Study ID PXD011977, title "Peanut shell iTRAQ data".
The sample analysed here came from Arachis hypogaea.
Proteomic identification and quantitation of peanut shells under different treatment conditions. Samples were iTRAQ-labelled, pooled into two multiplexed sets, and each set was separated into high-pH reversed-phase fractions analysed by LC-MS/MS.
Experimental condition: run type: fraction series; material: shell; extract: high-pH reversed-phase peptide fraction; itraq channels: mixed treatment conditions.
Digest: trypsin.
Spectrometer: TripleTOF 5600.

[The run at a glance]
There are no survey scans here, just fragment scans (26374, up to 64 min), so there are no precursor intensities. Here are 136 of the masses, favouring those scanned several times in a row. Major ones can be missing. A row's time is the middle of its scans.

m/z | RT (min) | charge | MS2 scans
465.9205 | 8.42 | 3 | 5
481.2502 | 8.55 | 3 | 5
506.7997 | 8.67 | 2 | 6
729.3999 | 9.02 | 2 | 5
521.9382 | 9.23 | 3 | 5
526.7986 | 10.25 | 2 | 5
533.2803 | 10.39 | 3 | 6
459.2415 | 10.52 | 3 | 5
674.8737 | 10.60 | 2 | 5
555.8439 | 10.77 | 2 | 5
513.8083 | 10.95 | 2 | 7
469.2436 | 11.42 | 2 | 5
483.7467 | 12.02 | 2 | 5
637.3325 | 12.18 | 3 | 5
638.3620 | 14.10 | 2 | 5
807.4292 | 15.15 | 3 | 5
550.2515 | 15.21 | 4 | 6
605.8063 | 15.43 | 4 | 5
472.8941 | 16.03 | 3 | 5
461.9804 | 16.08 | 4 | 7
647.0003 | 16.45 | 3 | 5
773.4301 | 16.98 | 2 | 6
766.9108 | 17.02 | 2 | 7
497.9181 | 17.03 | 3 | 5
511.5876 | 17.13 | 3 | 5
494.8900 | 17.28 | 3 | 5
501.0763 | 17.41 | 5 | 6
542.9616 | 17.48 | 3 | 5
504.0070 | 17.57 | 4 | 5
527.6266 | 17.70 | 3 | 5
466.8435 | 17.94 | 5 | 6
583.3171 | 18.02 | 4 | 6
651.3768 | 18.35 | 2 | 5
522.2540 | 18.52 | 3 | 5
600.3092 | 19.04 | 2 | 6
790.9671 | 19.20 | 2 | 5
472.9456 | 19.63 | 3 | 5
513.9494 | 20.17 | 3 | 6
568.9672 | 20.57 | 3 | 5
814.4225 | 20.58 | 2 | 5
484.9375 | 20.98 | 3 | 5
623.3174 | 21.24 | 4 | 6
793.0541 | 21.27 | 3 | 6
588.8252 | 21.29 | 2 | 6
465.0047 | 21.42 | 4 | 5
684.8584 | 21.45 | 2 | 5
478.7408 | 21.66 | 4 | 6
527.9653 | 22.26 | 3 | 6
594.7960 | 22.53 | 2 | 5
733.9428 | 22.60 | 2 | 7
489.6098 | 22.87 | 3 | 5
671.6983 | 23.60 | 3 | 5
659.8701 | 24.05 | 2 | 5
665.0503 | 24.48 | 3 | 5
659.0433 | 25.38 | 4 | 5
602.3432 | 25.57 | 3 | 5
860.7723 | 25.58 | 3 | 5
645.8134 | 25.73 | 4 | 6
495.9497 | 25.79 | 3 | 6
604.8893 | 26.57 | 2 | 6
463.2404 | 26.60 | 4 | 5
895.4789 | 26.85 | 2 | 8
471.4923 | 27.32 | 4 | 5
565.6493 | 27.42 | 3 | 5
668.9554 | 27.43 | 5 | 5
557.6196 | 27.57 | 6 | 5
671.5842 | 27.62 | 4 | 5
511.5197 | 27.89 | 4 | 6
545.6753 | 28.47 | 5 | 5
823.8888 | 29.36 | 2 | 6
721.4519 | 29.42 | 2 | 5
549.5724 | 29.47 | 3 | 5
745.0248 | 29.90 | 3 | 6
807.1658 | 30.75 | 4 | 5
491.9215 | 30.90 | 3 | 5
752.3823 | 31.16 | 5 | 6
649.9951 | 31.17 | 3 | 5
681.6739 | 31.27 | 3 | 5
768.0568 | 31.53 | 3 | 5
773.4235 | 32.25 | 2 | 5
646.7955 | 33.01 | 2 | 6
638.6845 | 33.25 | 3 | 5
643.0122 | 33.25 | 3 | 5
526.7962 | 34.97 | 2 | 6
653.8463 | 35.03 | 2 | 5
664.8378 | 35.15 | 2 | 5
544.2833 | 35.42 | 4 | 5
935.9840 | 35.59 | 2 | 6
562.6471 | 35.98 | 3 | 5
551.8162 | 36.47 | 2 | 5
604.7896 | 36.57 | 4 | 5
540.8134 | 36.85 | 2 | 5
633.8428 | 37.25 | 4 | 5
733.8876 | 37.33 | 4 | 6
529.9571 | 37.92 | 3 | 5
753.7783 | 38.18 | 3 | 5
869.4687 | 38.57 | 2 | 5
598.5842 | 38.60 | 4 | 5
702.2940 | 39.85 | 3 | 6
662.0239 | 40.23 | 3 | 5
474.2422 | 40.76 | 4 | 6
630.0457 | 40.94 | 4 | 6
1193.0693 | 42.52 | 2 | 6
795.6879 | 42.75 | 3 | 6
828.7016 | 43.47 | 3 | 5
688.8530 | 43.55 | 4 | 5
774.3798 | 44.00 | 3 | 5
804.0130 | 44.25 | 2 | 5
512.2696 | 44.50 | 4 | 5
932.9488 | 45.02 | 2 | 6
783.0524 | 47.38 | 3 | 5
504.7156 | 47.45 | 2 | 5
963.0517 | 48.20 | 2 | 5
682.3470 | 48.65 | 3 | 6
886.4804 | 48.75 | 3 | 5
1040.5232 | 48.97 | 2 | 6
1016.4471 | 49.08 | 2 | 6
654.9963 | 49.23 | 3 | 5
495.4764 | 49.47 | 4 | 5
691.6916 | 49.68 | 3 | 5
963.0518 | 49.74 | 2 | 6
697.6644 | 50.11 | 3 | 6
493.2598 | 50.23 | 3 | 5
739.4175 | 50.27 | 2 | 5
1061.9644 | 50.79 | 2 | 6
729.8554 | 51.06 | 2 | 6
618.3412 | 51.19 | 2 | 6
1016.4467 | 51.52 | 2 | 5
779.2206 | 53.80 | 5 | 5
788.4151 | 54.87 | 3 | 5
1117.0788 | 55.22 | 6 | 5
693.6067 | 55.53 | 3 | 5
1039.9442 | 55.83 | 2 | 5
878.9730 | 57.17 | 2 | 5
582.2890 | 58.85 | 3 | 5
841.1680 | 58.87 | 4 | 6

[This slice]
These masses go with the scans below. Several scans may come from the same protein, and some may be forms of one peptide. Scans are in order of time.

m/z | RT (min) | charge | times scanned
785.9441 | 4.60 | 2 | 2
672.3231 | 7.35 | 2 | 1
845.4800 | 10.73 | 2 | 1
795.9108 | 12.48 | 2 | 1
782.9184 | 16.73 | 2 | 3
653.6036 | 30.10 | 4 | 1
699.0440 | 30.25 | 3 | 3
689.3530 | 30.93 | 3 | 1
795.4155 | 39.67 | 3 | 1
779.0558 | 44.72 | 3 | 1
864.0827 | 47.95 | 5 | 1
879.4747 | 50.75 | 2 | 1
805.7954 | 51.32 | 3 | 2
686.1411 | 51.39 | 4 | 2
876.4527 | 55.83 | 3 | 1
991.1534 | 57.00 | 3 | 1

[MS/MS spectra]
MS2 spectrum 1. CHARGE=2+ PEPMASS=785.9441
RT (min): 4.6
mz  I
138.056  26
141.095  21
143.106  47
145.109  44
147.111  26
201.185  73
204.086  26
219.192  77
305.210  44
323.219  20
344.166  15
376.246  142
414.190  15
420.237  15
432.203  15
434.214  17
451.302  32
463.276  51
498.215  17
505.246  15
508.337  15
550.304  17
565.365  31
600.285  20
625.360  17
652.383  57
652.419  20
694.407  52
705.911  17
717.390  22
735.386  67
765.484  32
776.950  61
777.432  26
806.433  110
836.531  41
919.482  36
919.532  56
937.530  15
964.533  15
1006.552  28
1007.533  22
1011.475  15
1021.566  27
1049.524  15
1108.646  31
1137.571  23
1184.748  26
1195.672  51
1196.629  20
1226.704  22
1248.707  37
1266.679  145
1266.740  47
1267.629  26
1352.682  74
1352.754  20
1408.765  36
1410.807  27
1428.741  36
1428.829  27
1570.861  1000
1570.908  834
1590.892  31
Assignment: (+304.21)-ASSGQAISGGK(+304.21)
Estimated probability: 0.99
Source protein: MD-2-related lipid-recognition domain-containing protein (Ahy_B03g067213, A0A445A645)
Annotation:
* 508.337 = y2
* 565.365 = y3
* 652.383 = y4
* 765.484 = y5
* 836.531 = y6
* 1108.646 = y9
* 1195.672 = y10
* 376.246 = b1
* 463.276 = b2
* 550.304 = b3
* 735.386 = b5
* 806.433 = b6
* 919.532 = b7
* 1006.552 = b8
* 717.390 = b5-H2O
* 776.950 = parent-H2O++
* 777.432 = parent-NH3++
* 1570.908 = parent

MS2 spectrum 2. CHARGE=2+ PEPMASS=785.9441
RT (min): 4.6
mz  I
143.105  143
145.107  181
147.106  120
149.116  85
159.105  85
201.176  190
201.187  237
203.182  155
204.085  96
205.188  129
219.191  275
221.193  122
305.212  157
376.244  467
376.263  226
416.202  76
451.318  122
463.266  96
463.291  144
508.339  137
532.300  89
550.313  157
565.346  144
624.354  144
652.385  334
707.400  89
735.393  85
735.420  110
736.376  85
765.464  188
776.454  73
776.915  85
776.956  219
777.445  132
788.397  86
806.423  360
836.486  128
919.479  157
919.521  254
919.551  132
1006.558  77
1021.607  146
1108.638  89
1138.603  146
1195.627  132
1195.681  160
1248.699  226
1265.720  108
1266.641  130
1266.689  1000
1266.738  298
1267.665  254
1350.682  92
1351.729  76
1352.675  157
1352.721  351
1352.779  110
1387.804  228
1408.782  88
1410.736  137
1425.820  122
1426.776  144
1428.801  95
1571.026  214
Same precursor as scan 1 and at about the same time. The peaks in common include scan 1's b5, b6, b7, b8, y2, y4, y9 and y10.
Assignment: (+304.21)-ASSGQAISGGK(+304.21)
Estimated probability: 0.99
Source protein: MD-2-related lipid-recognition domain-containing protein (Ahy_B03g067213, A0A445A645)
Annotation:
* 451.318 = y1
* 508.339 = y2
* 652.385 = y4
* 765.464 = y5
* 1021.607 = y8
* 1108.638 = y9
* 1195.681 = y10
* 376.244 = b1
* 550.313 = b3
* 735.393 = b5
* 806.423 = b6
* 919.521 = b7
* 1006.558 = b8
* 532.300 = b3-H2O
* 707.400 = a5
* 776.956 = parent-H2O++
* 777.445 = parent-NH3++
* 305.212 = tag ion

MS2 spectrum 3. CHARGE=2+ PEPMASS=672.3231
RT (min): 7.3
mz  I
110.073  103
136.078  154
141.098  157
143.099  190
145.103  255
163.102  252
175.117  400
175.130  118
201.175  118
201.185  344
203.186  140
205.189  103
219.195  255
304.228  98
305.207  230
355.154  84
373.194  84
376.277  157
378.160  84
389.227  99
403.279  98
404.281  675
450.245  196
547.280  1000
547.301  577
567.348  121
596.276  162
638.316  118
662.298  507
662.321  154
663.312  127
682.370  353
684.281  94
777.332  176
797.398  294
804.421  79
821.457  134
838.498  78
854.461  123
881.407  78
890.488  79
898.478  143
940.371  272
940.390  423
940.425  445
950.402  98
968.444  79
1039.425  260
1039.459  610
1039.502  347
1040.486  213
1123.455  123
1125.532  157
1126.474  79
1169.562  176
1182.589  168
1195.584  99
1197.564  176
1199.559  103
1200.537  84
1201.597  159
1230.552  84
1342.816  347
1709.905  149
Assignment: (+304.21)-VYDDGTVDR
Estimated probability: 0.98
Source protein: Alpha/beta hydrolase fold-3 domain-containing protein (Ahy_A06g030031, A0A445CUY6)
Annotation:
* 175.117 = y1
* 547.280 = y5
* 662.321 = y6
* 777.332 = y7
* 940.390 = y8
* 404.281 = b1
* 567.348 = b2
* 682.370 = b3
* 797.398 = b4
* 1169.562 = b8
* 136.078 = imm Y

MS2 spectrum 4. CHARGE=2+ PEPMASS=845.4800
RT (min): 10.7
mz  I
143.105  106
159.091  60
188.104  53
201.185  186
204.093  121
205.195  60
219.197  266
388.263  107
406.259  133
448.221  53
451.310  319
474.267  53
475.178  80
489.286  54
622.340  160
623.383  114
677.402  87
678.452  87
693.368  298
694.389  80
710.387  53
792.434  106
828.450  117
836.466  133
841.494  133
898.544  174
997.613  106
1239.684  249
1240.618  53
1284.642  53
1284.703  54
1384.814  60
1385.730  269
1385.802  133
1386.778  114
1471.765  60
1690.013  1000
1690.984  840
Assignment: (+304.21)-TSEAVGYGAVK(+304.21)
Estimated probability: 0.99
Source protein: arginine--tRNA ligase (Ahy_B07g087421, A0A444YC37)
Annotation:
* 451.310 = y1
* 678.452 = y4
* 841.494 = y5
* 898.544 = y6
* 997.613 = y7
* 1284.703 = y10
* 406.259 = b1
* 622.340 = b3
* 693.368 = b4
* 792.434 = b5
* 836.466 = parent-H2O++

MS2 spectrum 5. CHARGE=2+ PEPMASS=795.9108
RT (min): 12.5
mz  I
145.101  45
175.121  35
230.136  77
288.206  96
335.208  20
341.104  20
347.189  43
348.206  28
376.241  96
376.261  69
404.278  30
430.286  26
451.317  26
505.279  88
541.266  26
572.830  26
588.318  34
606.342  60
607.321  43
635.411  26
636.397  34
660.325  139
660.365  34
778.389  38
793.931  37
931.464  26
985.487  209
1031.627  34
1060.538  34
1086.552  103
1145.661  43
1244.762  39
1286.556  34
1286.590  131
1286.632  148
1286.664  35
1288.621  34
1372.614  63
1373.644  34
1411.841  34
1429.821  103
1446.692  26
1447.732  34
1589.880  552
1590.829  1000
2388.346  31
Assignment: (+304.21)-AETPIDENEIR
Estimated probability: 0.75
Competing matches: other 0.25
Source protein: DNA/RNA-binding protein Alba-like domain-containing protein (Ahy_A06g026196, A0A445CJR0), if the peptide is right
Annotation:
* 175.121 = y1
* 288.206 = y2
* 660.325 = y5
* 985.487 = y8
* 1086.552 = y9
* 606.342 = b3
* 1060.538 = b7
* 588.318 = b3-H2O
* 1286.590 = b9-NH3
* 1590.829 = parent

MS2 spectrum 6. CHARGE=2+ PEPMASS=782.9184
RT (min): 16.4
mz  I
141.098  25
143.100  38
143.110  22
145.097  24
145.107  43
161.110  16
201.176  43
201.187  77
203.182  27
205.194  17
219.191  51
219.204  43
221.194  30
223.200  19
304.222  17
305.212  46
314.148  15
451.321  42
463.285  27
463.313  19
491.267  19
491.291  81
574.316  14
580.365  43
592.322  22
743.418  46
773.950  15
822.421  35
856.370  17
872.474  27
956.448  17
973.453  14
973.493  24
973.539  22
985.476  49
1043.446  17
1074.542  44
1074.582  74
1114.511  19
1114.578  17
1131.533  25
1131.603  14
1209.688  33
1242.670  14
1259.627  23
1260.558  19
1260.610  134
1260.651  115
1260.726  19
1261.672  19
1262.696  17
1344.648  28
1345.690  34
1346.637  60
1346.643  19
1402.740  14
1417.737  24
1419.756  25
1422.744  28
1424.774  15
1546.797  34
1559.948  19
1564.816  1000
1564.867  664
Assignment: (+304.21)-WTTEYEK(+304.21)
Estimated probability: 0.90
Source protein: Bet v I/Major latex protein domain-containing protein (Ahy_B08g090263, A0A444XZU4)
Annotation:
* 451.321 = y1
* 580.365 = y2
* 743.418 = y3
* 872.474 = y4
* 1074.582 = y6
* 491.291 = b1
* 822.421 = b4
* 985.476 = b5
* 305.212 = tag ion

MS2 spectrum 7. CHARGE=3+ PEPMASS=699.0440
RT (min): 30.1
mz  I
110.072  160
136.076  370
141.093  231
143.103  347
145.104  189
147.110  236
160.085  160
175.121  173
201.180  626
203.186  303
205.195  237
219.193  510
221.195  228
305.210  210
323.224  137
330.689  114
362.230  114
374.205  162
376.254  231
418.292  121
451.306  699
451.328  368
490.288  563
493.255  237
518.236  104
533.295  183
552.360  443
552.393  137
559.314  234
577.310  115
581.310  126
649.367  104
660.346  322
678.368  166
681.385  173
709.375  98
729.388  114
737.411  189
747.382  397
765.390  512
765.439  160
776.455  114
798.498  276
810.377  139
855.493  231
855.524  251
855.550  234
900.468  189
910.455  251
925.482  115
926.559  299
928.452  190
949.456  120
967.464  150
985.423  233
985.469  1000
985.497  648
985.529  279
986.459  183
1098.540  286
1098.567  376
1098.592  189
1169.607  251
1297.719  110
Assignment: (+304.21)-ANSTSYGLAAGVFTK(+304.21)
Estimated probability: 0.99
Source protein: aldehyde dehydrogenase (NAD(+)) (Ahy_A05g022516, A0A445D0R5)
Annotation:
* 552.360 = y2
* 798.498 = y4
* 855.524 = y5
* 926.559 = y6
* 376.254 = b1
* 490.288 = b2
* 577.310 = b3
* 678.368 = b4
* 765.390 = b5
* 928.452 = b6
* 985.497 = b7
* 1098.567 = b8
* 1169.607 = b9
* 559.314 = b3-H2O
* 660.346 = b4-H2O
* 747.382 = b5-H2O
* 910.455 = b6-H2O
* 967.464 = b7-H2O
* 900.468 = a6
* 136.076 = imm Y
* 305.210 = tag ion

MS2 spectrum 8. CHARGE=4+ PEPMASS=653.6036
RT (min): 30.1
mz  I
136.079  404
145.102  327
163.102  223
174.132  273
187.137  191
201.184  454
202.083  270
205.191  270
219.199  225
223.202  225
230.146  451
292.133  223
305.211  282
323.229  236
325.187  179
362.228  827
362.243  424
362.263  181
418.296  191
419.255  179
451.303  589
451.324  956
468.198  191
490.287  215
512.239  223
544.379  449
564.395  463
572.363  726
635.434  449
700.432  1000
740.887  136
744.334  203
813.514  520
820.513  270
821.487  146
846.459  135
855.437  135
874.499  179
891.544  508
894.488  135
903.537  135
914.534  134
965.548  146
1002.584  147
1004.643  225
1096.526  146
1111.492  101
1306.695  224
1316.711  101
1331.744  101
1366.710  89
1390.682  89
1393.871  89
Assignment: (+304.21)-GPIQLTSNSNYQLAGQAIK(+304.21)
Estimated probability: 0.99
Source protein: Chitinase (Class II) (chi2;2, Q42515)
Annotation:
* 451.324 = y1
* 564.395 = y2
* 635.434 = y3
* 820.513 = y5
* 891.544 = y6
* 1004.643 = y7
* 362.228 = b1
* 572.363 = b3
* 700.432 = b4
* 813.514 = b5
* 1316.711 = b10
* 544.379 = a3
* 202.083 = SN internal
* 305.211 = tag ion

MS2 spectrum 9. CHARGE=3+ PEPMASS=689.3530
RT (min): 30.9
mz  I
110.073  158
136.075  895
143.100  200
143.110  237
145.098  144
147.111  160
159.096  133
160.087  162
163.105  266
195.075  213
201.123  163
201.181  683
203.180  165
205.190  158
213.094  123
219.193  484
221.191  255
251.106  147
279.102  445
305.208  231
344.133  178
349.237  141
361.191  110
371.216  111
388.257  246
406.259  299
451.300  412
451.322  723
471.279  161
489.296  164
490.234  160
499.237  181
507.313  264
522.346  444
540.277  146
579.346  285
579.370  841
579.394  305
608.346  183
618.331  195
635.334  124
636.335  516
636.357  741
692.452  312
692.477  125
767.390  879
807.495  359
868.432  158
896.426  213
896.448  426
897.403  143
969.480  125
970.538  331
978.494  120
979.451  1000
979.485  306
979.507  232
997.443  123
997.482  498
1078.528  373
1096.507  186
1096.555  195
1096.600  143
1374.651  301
Assignment: (+304.21)-TTEMETVYDLGAK(+304.21)
Estimated probability: 0.99
Source protein: RuvB-like helicase (Ahy_B07g088865, A0A444YFM1)
Annotation:
* 451.322 = y1
* 522.346 = y2
* 579.370 = y3
* 692.452 = y4
* 807.495 = y5
* 970.538 = y6
* 406.259 = b1
* 507.313 = b2
* 636.357 = b3
* 767.390 = b4
* 896.426 = b5
* 997.482 = b6
* 1096.555 = b7
* 1374.651 = b9
* 489.296 = b2-H2O
* 618.331 = b3-H2O
* 979.485 = b6-H2O
* 1078.528 = b7-H2O
* 608.346 = a3
* 868.432 = a5
* 969.480 = a6
* 201.123 = TV internal
* 136.075 = imm Y

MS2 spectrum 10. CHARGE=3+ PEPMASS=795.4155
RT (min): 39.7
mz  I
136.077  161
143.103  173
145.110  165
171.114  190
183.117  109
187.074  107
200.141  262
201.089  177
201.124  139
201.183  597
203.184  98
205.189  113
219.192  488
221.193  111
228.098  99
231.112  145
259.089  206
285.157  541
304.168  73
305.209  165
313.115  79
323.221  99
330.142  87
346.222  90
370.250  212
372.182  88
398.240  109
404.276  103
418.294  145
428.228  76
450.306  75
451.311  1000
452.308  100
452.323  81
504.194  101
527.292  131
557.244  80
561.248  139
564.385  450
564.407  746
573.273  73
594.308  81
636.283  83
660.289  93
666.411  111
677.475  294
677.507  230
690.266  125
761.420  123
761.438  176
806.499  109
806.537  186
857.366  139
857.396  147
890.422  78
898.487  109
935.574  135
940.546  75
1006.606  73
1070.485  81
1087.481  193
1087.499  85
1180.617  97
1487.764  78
Assignment: VANIESGGEFTVSSAEEIIK(+304.21)
Estimated probability: 0.99
Source protein: Glutaredoxin-dependent peroxiredoxin (Ahy_B05g074802, Q06H32)
Annotation:
* 451.311 = y1
* 564.407 = y2
* 677.475 = y3
* 806.537 = y4
* 935.574 = y5
* 1006.606 = y6
* 171.114 = b2
* 285.157 = b3
* 398.240 = b4
* 527.292 = b5
* 857.396 = b9
* 1087.499 = b11-H2O

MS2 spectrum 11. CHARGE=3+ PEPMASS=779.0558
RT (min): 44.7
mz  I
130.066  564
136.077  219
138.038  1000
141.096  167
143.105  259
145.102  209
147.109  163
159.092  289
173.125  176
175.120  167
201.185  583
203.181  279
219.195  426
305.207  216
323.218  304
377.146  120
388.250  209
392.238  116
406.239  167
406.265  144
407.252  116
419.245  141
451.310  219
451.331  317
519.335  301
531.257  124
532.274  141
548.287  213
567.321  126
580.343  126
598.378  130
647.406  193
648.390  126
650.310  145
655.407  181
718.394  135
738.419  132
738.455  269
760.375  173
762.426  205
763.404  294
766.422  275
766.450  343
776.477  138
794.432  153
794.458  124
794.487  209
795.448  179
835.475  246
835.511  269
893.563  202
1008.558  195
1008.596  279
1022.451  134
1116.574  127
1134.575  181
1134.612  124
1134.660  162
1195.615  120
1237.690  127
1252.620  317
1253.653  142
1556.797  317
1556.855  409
Assignment: no confident match

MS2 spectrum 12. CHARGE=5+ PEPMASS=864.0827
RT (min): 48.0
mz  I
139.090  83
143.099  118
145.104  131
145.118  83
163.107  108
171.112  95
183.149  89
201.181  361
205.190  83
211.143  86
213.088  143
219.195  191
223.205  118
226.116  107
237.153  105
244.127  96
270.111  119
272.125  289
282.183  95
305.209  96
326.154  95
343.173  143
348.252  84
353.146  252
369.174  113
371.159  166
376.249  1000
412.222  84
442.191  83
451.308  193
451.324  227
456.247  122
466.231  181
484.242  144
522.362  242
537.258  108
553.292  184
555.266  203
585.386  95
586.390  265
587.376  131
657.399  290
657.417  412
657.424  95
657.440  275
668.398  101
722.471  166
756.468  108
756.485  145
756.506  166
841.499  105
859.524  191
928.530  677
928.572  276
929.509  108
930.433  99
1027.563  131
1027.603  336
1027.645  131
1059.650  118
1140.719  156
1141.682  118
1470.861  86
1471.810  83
Assignment: (+304.21)-APIAVGDVIPDGTLAFLDNDNK(+304.21)PQSVSIHSLAK(+304.21) picked at isotope +1
Estimated probability: 0.80
Competing matches: (+304.21)-APIAVGDVIPDGTLAFLDN(+0.98)DNK(+304.21)PQSVSIHSLAK(+304.21) 0.05; other 0.15
Source protein: Glutaredoxin-dependent peroxiredoxin (Ahy_B05g074802, Q06H32)
Annotation, assuming the first:
* 451.324 = y1
* 522.362 = y2
* 722.471 = y4
* 859.524 = y5
* 1059.650 = y7
* 1470.861 = y11
* 376.249 = b1
* 586.390 = b3
* 657.424 = b4
* 756.485 = b5
* 928.530 = b7
* 1027.603 = b8
* 1471.810 = b23++
* 1140.719 = y8-H2O
* 1141.682 = y8-NH3
* 348.252 = a1
* 270.111 = PDG internal
* 272.125 = VGD internal
* 282.183 = PIA internal
* 371.159 = PDGT internal
* 412.222 = PQSV internal
* 484.242 = PDGTL internal

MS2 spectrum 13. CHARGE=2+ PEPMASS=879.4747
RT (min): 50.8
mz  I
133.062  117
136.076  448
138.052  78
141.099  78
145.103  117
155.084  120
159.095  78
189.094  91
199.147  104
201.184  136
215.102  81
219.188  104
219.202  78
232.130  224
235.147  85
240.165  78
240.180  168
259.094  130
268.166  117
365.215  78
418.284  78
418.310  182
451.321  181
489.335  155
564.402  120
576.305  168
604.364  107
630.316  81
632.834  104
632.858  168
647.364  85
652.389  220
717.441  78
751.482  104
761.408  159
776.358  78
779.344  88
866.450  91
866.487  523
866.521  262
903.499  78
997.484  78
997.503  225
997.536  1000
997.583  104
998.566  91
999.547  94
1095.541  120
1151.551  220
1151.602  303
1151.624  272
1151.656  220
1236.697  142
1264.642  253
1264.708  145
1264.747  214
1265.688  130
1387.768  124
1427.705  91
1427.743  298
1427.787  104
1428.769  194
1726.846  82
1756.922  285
Assignment: (+304.21)-IAYVDMPGIYVVN
Estimated probability: 0.99
Source protein: Dipeptidylpeptidase IV N-terminal domain-containing protein (Ahy_A08g038268, A0A445BT13)
Annotation:
* 133.062 = y1
* 232.130 = y2
* 761.408 = y7
* 489.335 = b2
* 652.389 = b3
* 866.487 = b5
* 997.536 = b6
* 1151.602 = b8
* 1264.708 = b9
* 1427.743 = b10
* 215.102 = y2-NH3
* 1236.697 = a9
* 268.166 = PGI internal
* 136.076 = imm Y

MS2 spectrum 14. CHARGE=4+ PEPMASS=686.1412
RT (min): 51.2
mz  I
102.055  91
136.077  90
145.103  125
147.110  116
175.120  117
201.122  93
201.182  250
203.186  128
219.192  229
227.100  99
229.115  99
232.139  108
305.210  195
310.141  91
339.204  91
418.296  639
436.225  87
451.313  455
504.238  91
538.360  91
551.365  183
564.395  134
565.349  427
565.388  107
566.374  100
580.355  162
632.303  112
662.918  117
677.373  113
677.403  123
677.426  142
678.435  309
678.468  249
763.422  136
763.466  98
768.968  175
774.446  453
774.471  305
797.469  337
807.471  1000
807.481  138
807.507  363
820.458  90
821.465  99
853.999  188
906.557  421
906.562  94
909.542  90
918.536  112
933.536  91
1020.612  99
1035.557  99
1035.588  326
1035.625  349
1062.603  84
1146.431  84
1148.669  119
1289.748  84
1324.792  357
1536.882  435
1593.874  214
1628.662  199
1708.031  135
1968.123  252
Assignment: (+304.21)-LFLEVELGPDLRPIAPPEK(+304.21)
Estimated probability: 0.99
Source protein: ubiquitinyl hydrolase 1 (Ahy_A07g031608, A0A445C4I0)
Annotation:
* 451.313 = y1
* 580.355 = y2
* 677.403 = y3
* 339.204 = y3++
* 774.471 = y4
* 1324.792 = y9
* 662.918 = y9++
* 1536.882 = y11
* 768.968 = y11++
* 797.469 = y12++
* 853.999 = y13++
* 918.536 = y14++
* 418.296 = b1
* 565.349 = b2
* 678.435 = b3
* 807.481 = b4
* 906.562 = b5
* 1035.588 = b6
* 1148.669 = b7
* 1968.123 = b15
* 305.210 = tag ion

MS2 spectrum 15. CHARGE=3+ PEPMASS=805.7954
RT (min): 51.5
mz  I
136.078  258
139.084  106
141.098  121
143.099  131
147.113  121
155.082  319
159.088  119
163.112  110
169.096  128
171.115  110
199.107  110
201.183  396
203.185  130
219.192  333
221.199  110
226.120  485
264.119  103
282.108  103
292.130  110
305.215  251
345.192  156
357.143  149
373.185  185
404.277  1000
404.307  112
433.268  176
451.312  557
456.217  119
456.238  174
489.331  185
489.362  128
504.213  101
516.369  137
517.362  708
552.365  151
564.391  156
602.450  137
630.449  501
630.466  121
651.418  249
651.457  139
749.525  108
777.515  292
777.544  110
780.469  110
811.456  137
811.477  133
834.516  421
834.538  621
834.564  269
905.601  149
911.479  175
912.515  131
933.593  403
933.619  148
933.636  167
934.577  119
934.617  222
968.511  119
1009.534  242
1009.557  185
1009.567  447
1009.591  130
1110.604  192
Assignment: (+304.21)-VIIFGVPGAFTPTC(+57.02)SLK(+304.21)
Estimated probability: 0.99
Source protein: Glutaredoxin-dependent peroxiredoxin (Ahy_B05g074802, Q06H32)
Annotation:
* 451.312 = y1
* 811.456 = y4
* 912.515 = y5
* 1009.567 = y6
* 1110.604 = y7
* 404.277 = b1
* 517.362 = b2
* 630.449 = b3
* 777.515 = b4
* 834.538 = b5
* 933.619 = b6
* 489.362 = a2
* 602.450 = a3
* 749.525 = a4
* 373.185 = PGAF internal

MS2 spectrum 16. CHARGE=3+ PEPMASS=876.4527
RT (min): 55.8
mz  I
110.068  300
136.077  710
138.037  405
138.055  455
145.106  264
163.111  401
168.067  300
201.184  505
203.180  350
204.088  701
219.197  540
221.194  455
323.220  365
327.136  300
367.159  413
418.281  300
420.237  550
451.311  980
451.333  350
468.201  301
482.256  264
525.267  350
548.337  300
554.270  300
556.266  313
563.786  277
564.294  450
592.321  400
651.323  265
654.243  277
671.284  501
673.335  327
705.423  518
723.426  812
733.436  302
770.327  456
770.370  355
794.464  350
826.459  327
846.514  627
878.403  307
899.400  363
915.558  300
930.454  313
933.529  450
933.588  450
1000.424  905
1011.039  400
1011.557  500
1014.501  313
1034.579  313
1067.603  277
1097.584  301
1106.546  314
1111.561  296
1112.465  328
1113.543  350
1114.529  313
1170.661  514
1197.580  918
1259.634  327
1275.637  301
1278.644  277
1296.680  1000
Assignment: (+304.21)-DISLLSPGTYYLTEVDSMYR
Estimated probability: 0.75
Competing matches: other 0.25
Source protein: a variant or close relative of Hydroxymethylglutaryl-CoA synthase (Ahy_B05g079165, A0A444Z990), if the peptide is right
Annotation:
* 671.284 = y5
* 899.400 = y7
* 1000.424 = y8
* 1113.543 = y9
* 420.237 = b1
* 733.436 = b4
* 846.514 = b5
* 654.243 = y5-NH3
* 327.136 = y5-H2O++
* 915.558 = b6-H2O
* 1170.661 = b9-H2O
* 136.077 = imm Y

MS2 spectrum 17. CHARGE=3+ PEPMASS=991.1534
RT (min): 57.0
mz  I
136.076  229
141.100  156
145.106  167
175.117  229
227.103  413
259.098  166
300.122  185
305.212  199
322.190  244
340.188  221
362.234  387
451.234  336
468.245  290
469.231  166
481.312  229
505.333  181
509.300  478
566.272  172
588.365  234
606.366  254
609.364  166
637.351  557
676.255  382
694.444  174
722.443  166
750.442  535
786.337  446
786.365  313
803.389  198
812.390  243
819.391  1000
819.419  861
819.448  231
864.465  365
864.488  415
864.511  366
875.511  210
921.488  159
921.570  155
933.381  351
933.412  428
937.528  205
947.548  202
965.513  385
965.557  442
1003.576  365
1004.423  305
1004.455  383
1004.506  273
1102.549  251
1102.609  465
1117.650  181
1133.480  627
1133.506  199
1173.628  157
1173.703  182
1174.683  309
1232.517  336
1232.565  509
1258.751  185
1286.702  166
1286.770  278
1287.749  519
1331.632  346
Assignment: (+304.21)-GFQLNTPSDFNDVVEAFGYDEFR
Estimated probability: 0.99
Source protein: TauD/TfdA-like domain-containing protein (Ahy_B08g094427, A0A444Y8Y6)
Annotation:
* 175.117 = y1
* 322.190 = y2
* 451.234 = y3
* 786.337 = y6
* 933.412 = y7
* 1004.455 = y8
* 1133.480 = y9
* 1232.565 = y10
* 1331.632 = y11
* 362.234 = b1
* 509.300 = b2
* 637.351 = b3
* 750.442 = b4
* 864.488 = b5
* 481.312 = a2
* 609.364 = a3
* 676.255 = PSDFND internal
* 136.076 = imm Y
* 305.212 = tag ion

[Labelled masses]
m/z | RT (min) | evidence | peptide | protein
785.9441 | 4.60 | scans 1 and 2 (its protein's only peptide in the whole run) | (+304.21)-ASSGQAISGGK(+304.21) | MD-2-related lipid-recognition domain-containing protein (A0A445A645) (rests on one peptide)
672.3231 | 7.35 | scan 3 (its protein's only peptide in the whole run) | (+304.21)-VYDDGTVDR | Alpha/beta hydrolase fold-3 domain-containing protein (A0A445CUY6) (rests on one peptide)
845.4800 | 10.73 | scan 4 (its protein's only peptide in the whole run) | (+304.21)-TSEAVGYGAVK(+304.21) | arginine--tRNA ligase (A0A444YC37) (rests on one peptide)
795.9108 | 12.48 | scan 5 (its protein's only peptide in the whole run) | (+304.21)-AETPIDENEIR (uncertain) | DNA/RNA-binding protein Alba-like domain-containing protein (A0A445CJR0), if the peptide is right (rests on one peptide)
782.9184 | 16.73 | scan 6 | (+304.21)-WTTEYEK(+304.21) | Bet v I/Major latex protein domain-containing protein (A0A444XZU4)
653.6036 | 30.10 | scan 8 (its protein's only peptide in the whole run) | (+304.21)-GPIQLTSNSNYQLAGQAIK(+304.21) | chi2;2 (rests on one peptide)
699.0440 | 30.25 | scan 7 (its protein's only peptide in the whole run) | (+304.21)-ANSTSYGLAAGVFTK(+304.21) | aldehyde dehydrogenase (NAD(+)) (A0A445D0R5) (rests on one peptide)
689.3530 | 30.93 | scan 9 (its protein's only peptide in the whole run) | (+304.21)-TTEMETVYDLGAK(+304.21) | RuvB-like helicase (A0A444YFM1) (rests on one peptide)
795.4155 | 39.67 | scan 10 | VANIESGGEFTVSSAEEIIK(+304.21) | Glutaredoxin-dependent peroxiredoxin (Q06H32)
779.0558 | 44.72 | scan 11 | unlabelled | -
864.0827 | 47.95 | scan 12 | (+304.21)-APIAVGDVIPDGTLAFLDNDNK(+304.21)PQSVSIHSLAK(+304.21) picked at isotope +1 (modification uncertain) | Glutaredoxin-dependent peroxiredoxin (Q06H32)
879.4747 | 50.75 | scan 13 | (+304.21)-IAYVDMPGIYVVN | Dipeptidylpeptidase IV N-terminal domain-containing protein (A0A445BT13)
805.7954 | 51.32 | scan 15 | (+304.21)-VIIFGVPGAFTPTC(+57.02)SLK(+304.21) | Glutaredoxin-dependent peroxiredoxin (Q06H32)
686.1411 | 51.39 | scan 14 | (+304.21)-LFLEVELGPDLRPIAPPEK(+304.21) | ubiquitinyl hydrolase 1 (A0A445C4I0)
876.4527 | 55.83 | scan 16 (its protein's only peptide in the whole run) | (+304.21)-DISLLSPGTYYLTEVDSMYR (uncertain) | a variant or close relative of Hydroxymethylglutaryl-CoA synthase (A0A444Z990), if the peptide is right (rests on one peptide)
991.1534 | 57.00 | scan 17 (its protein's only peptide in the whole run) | (+304.21)-GFQLNTPSDFNDVVEAFGYDEFR | TauD/TfdA-like domain-containing protein (A0A444Y8Y6) (rests on one peptide)

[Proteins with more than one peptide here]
- Scans 10, 12 and 15: 3 peptides of Glutaredoxin-dependent peroxiredoxin (Ahy_B05g074802, Q06H32). These scans cover residues 2-34, 38-54 and 141-160 of its 162 residues.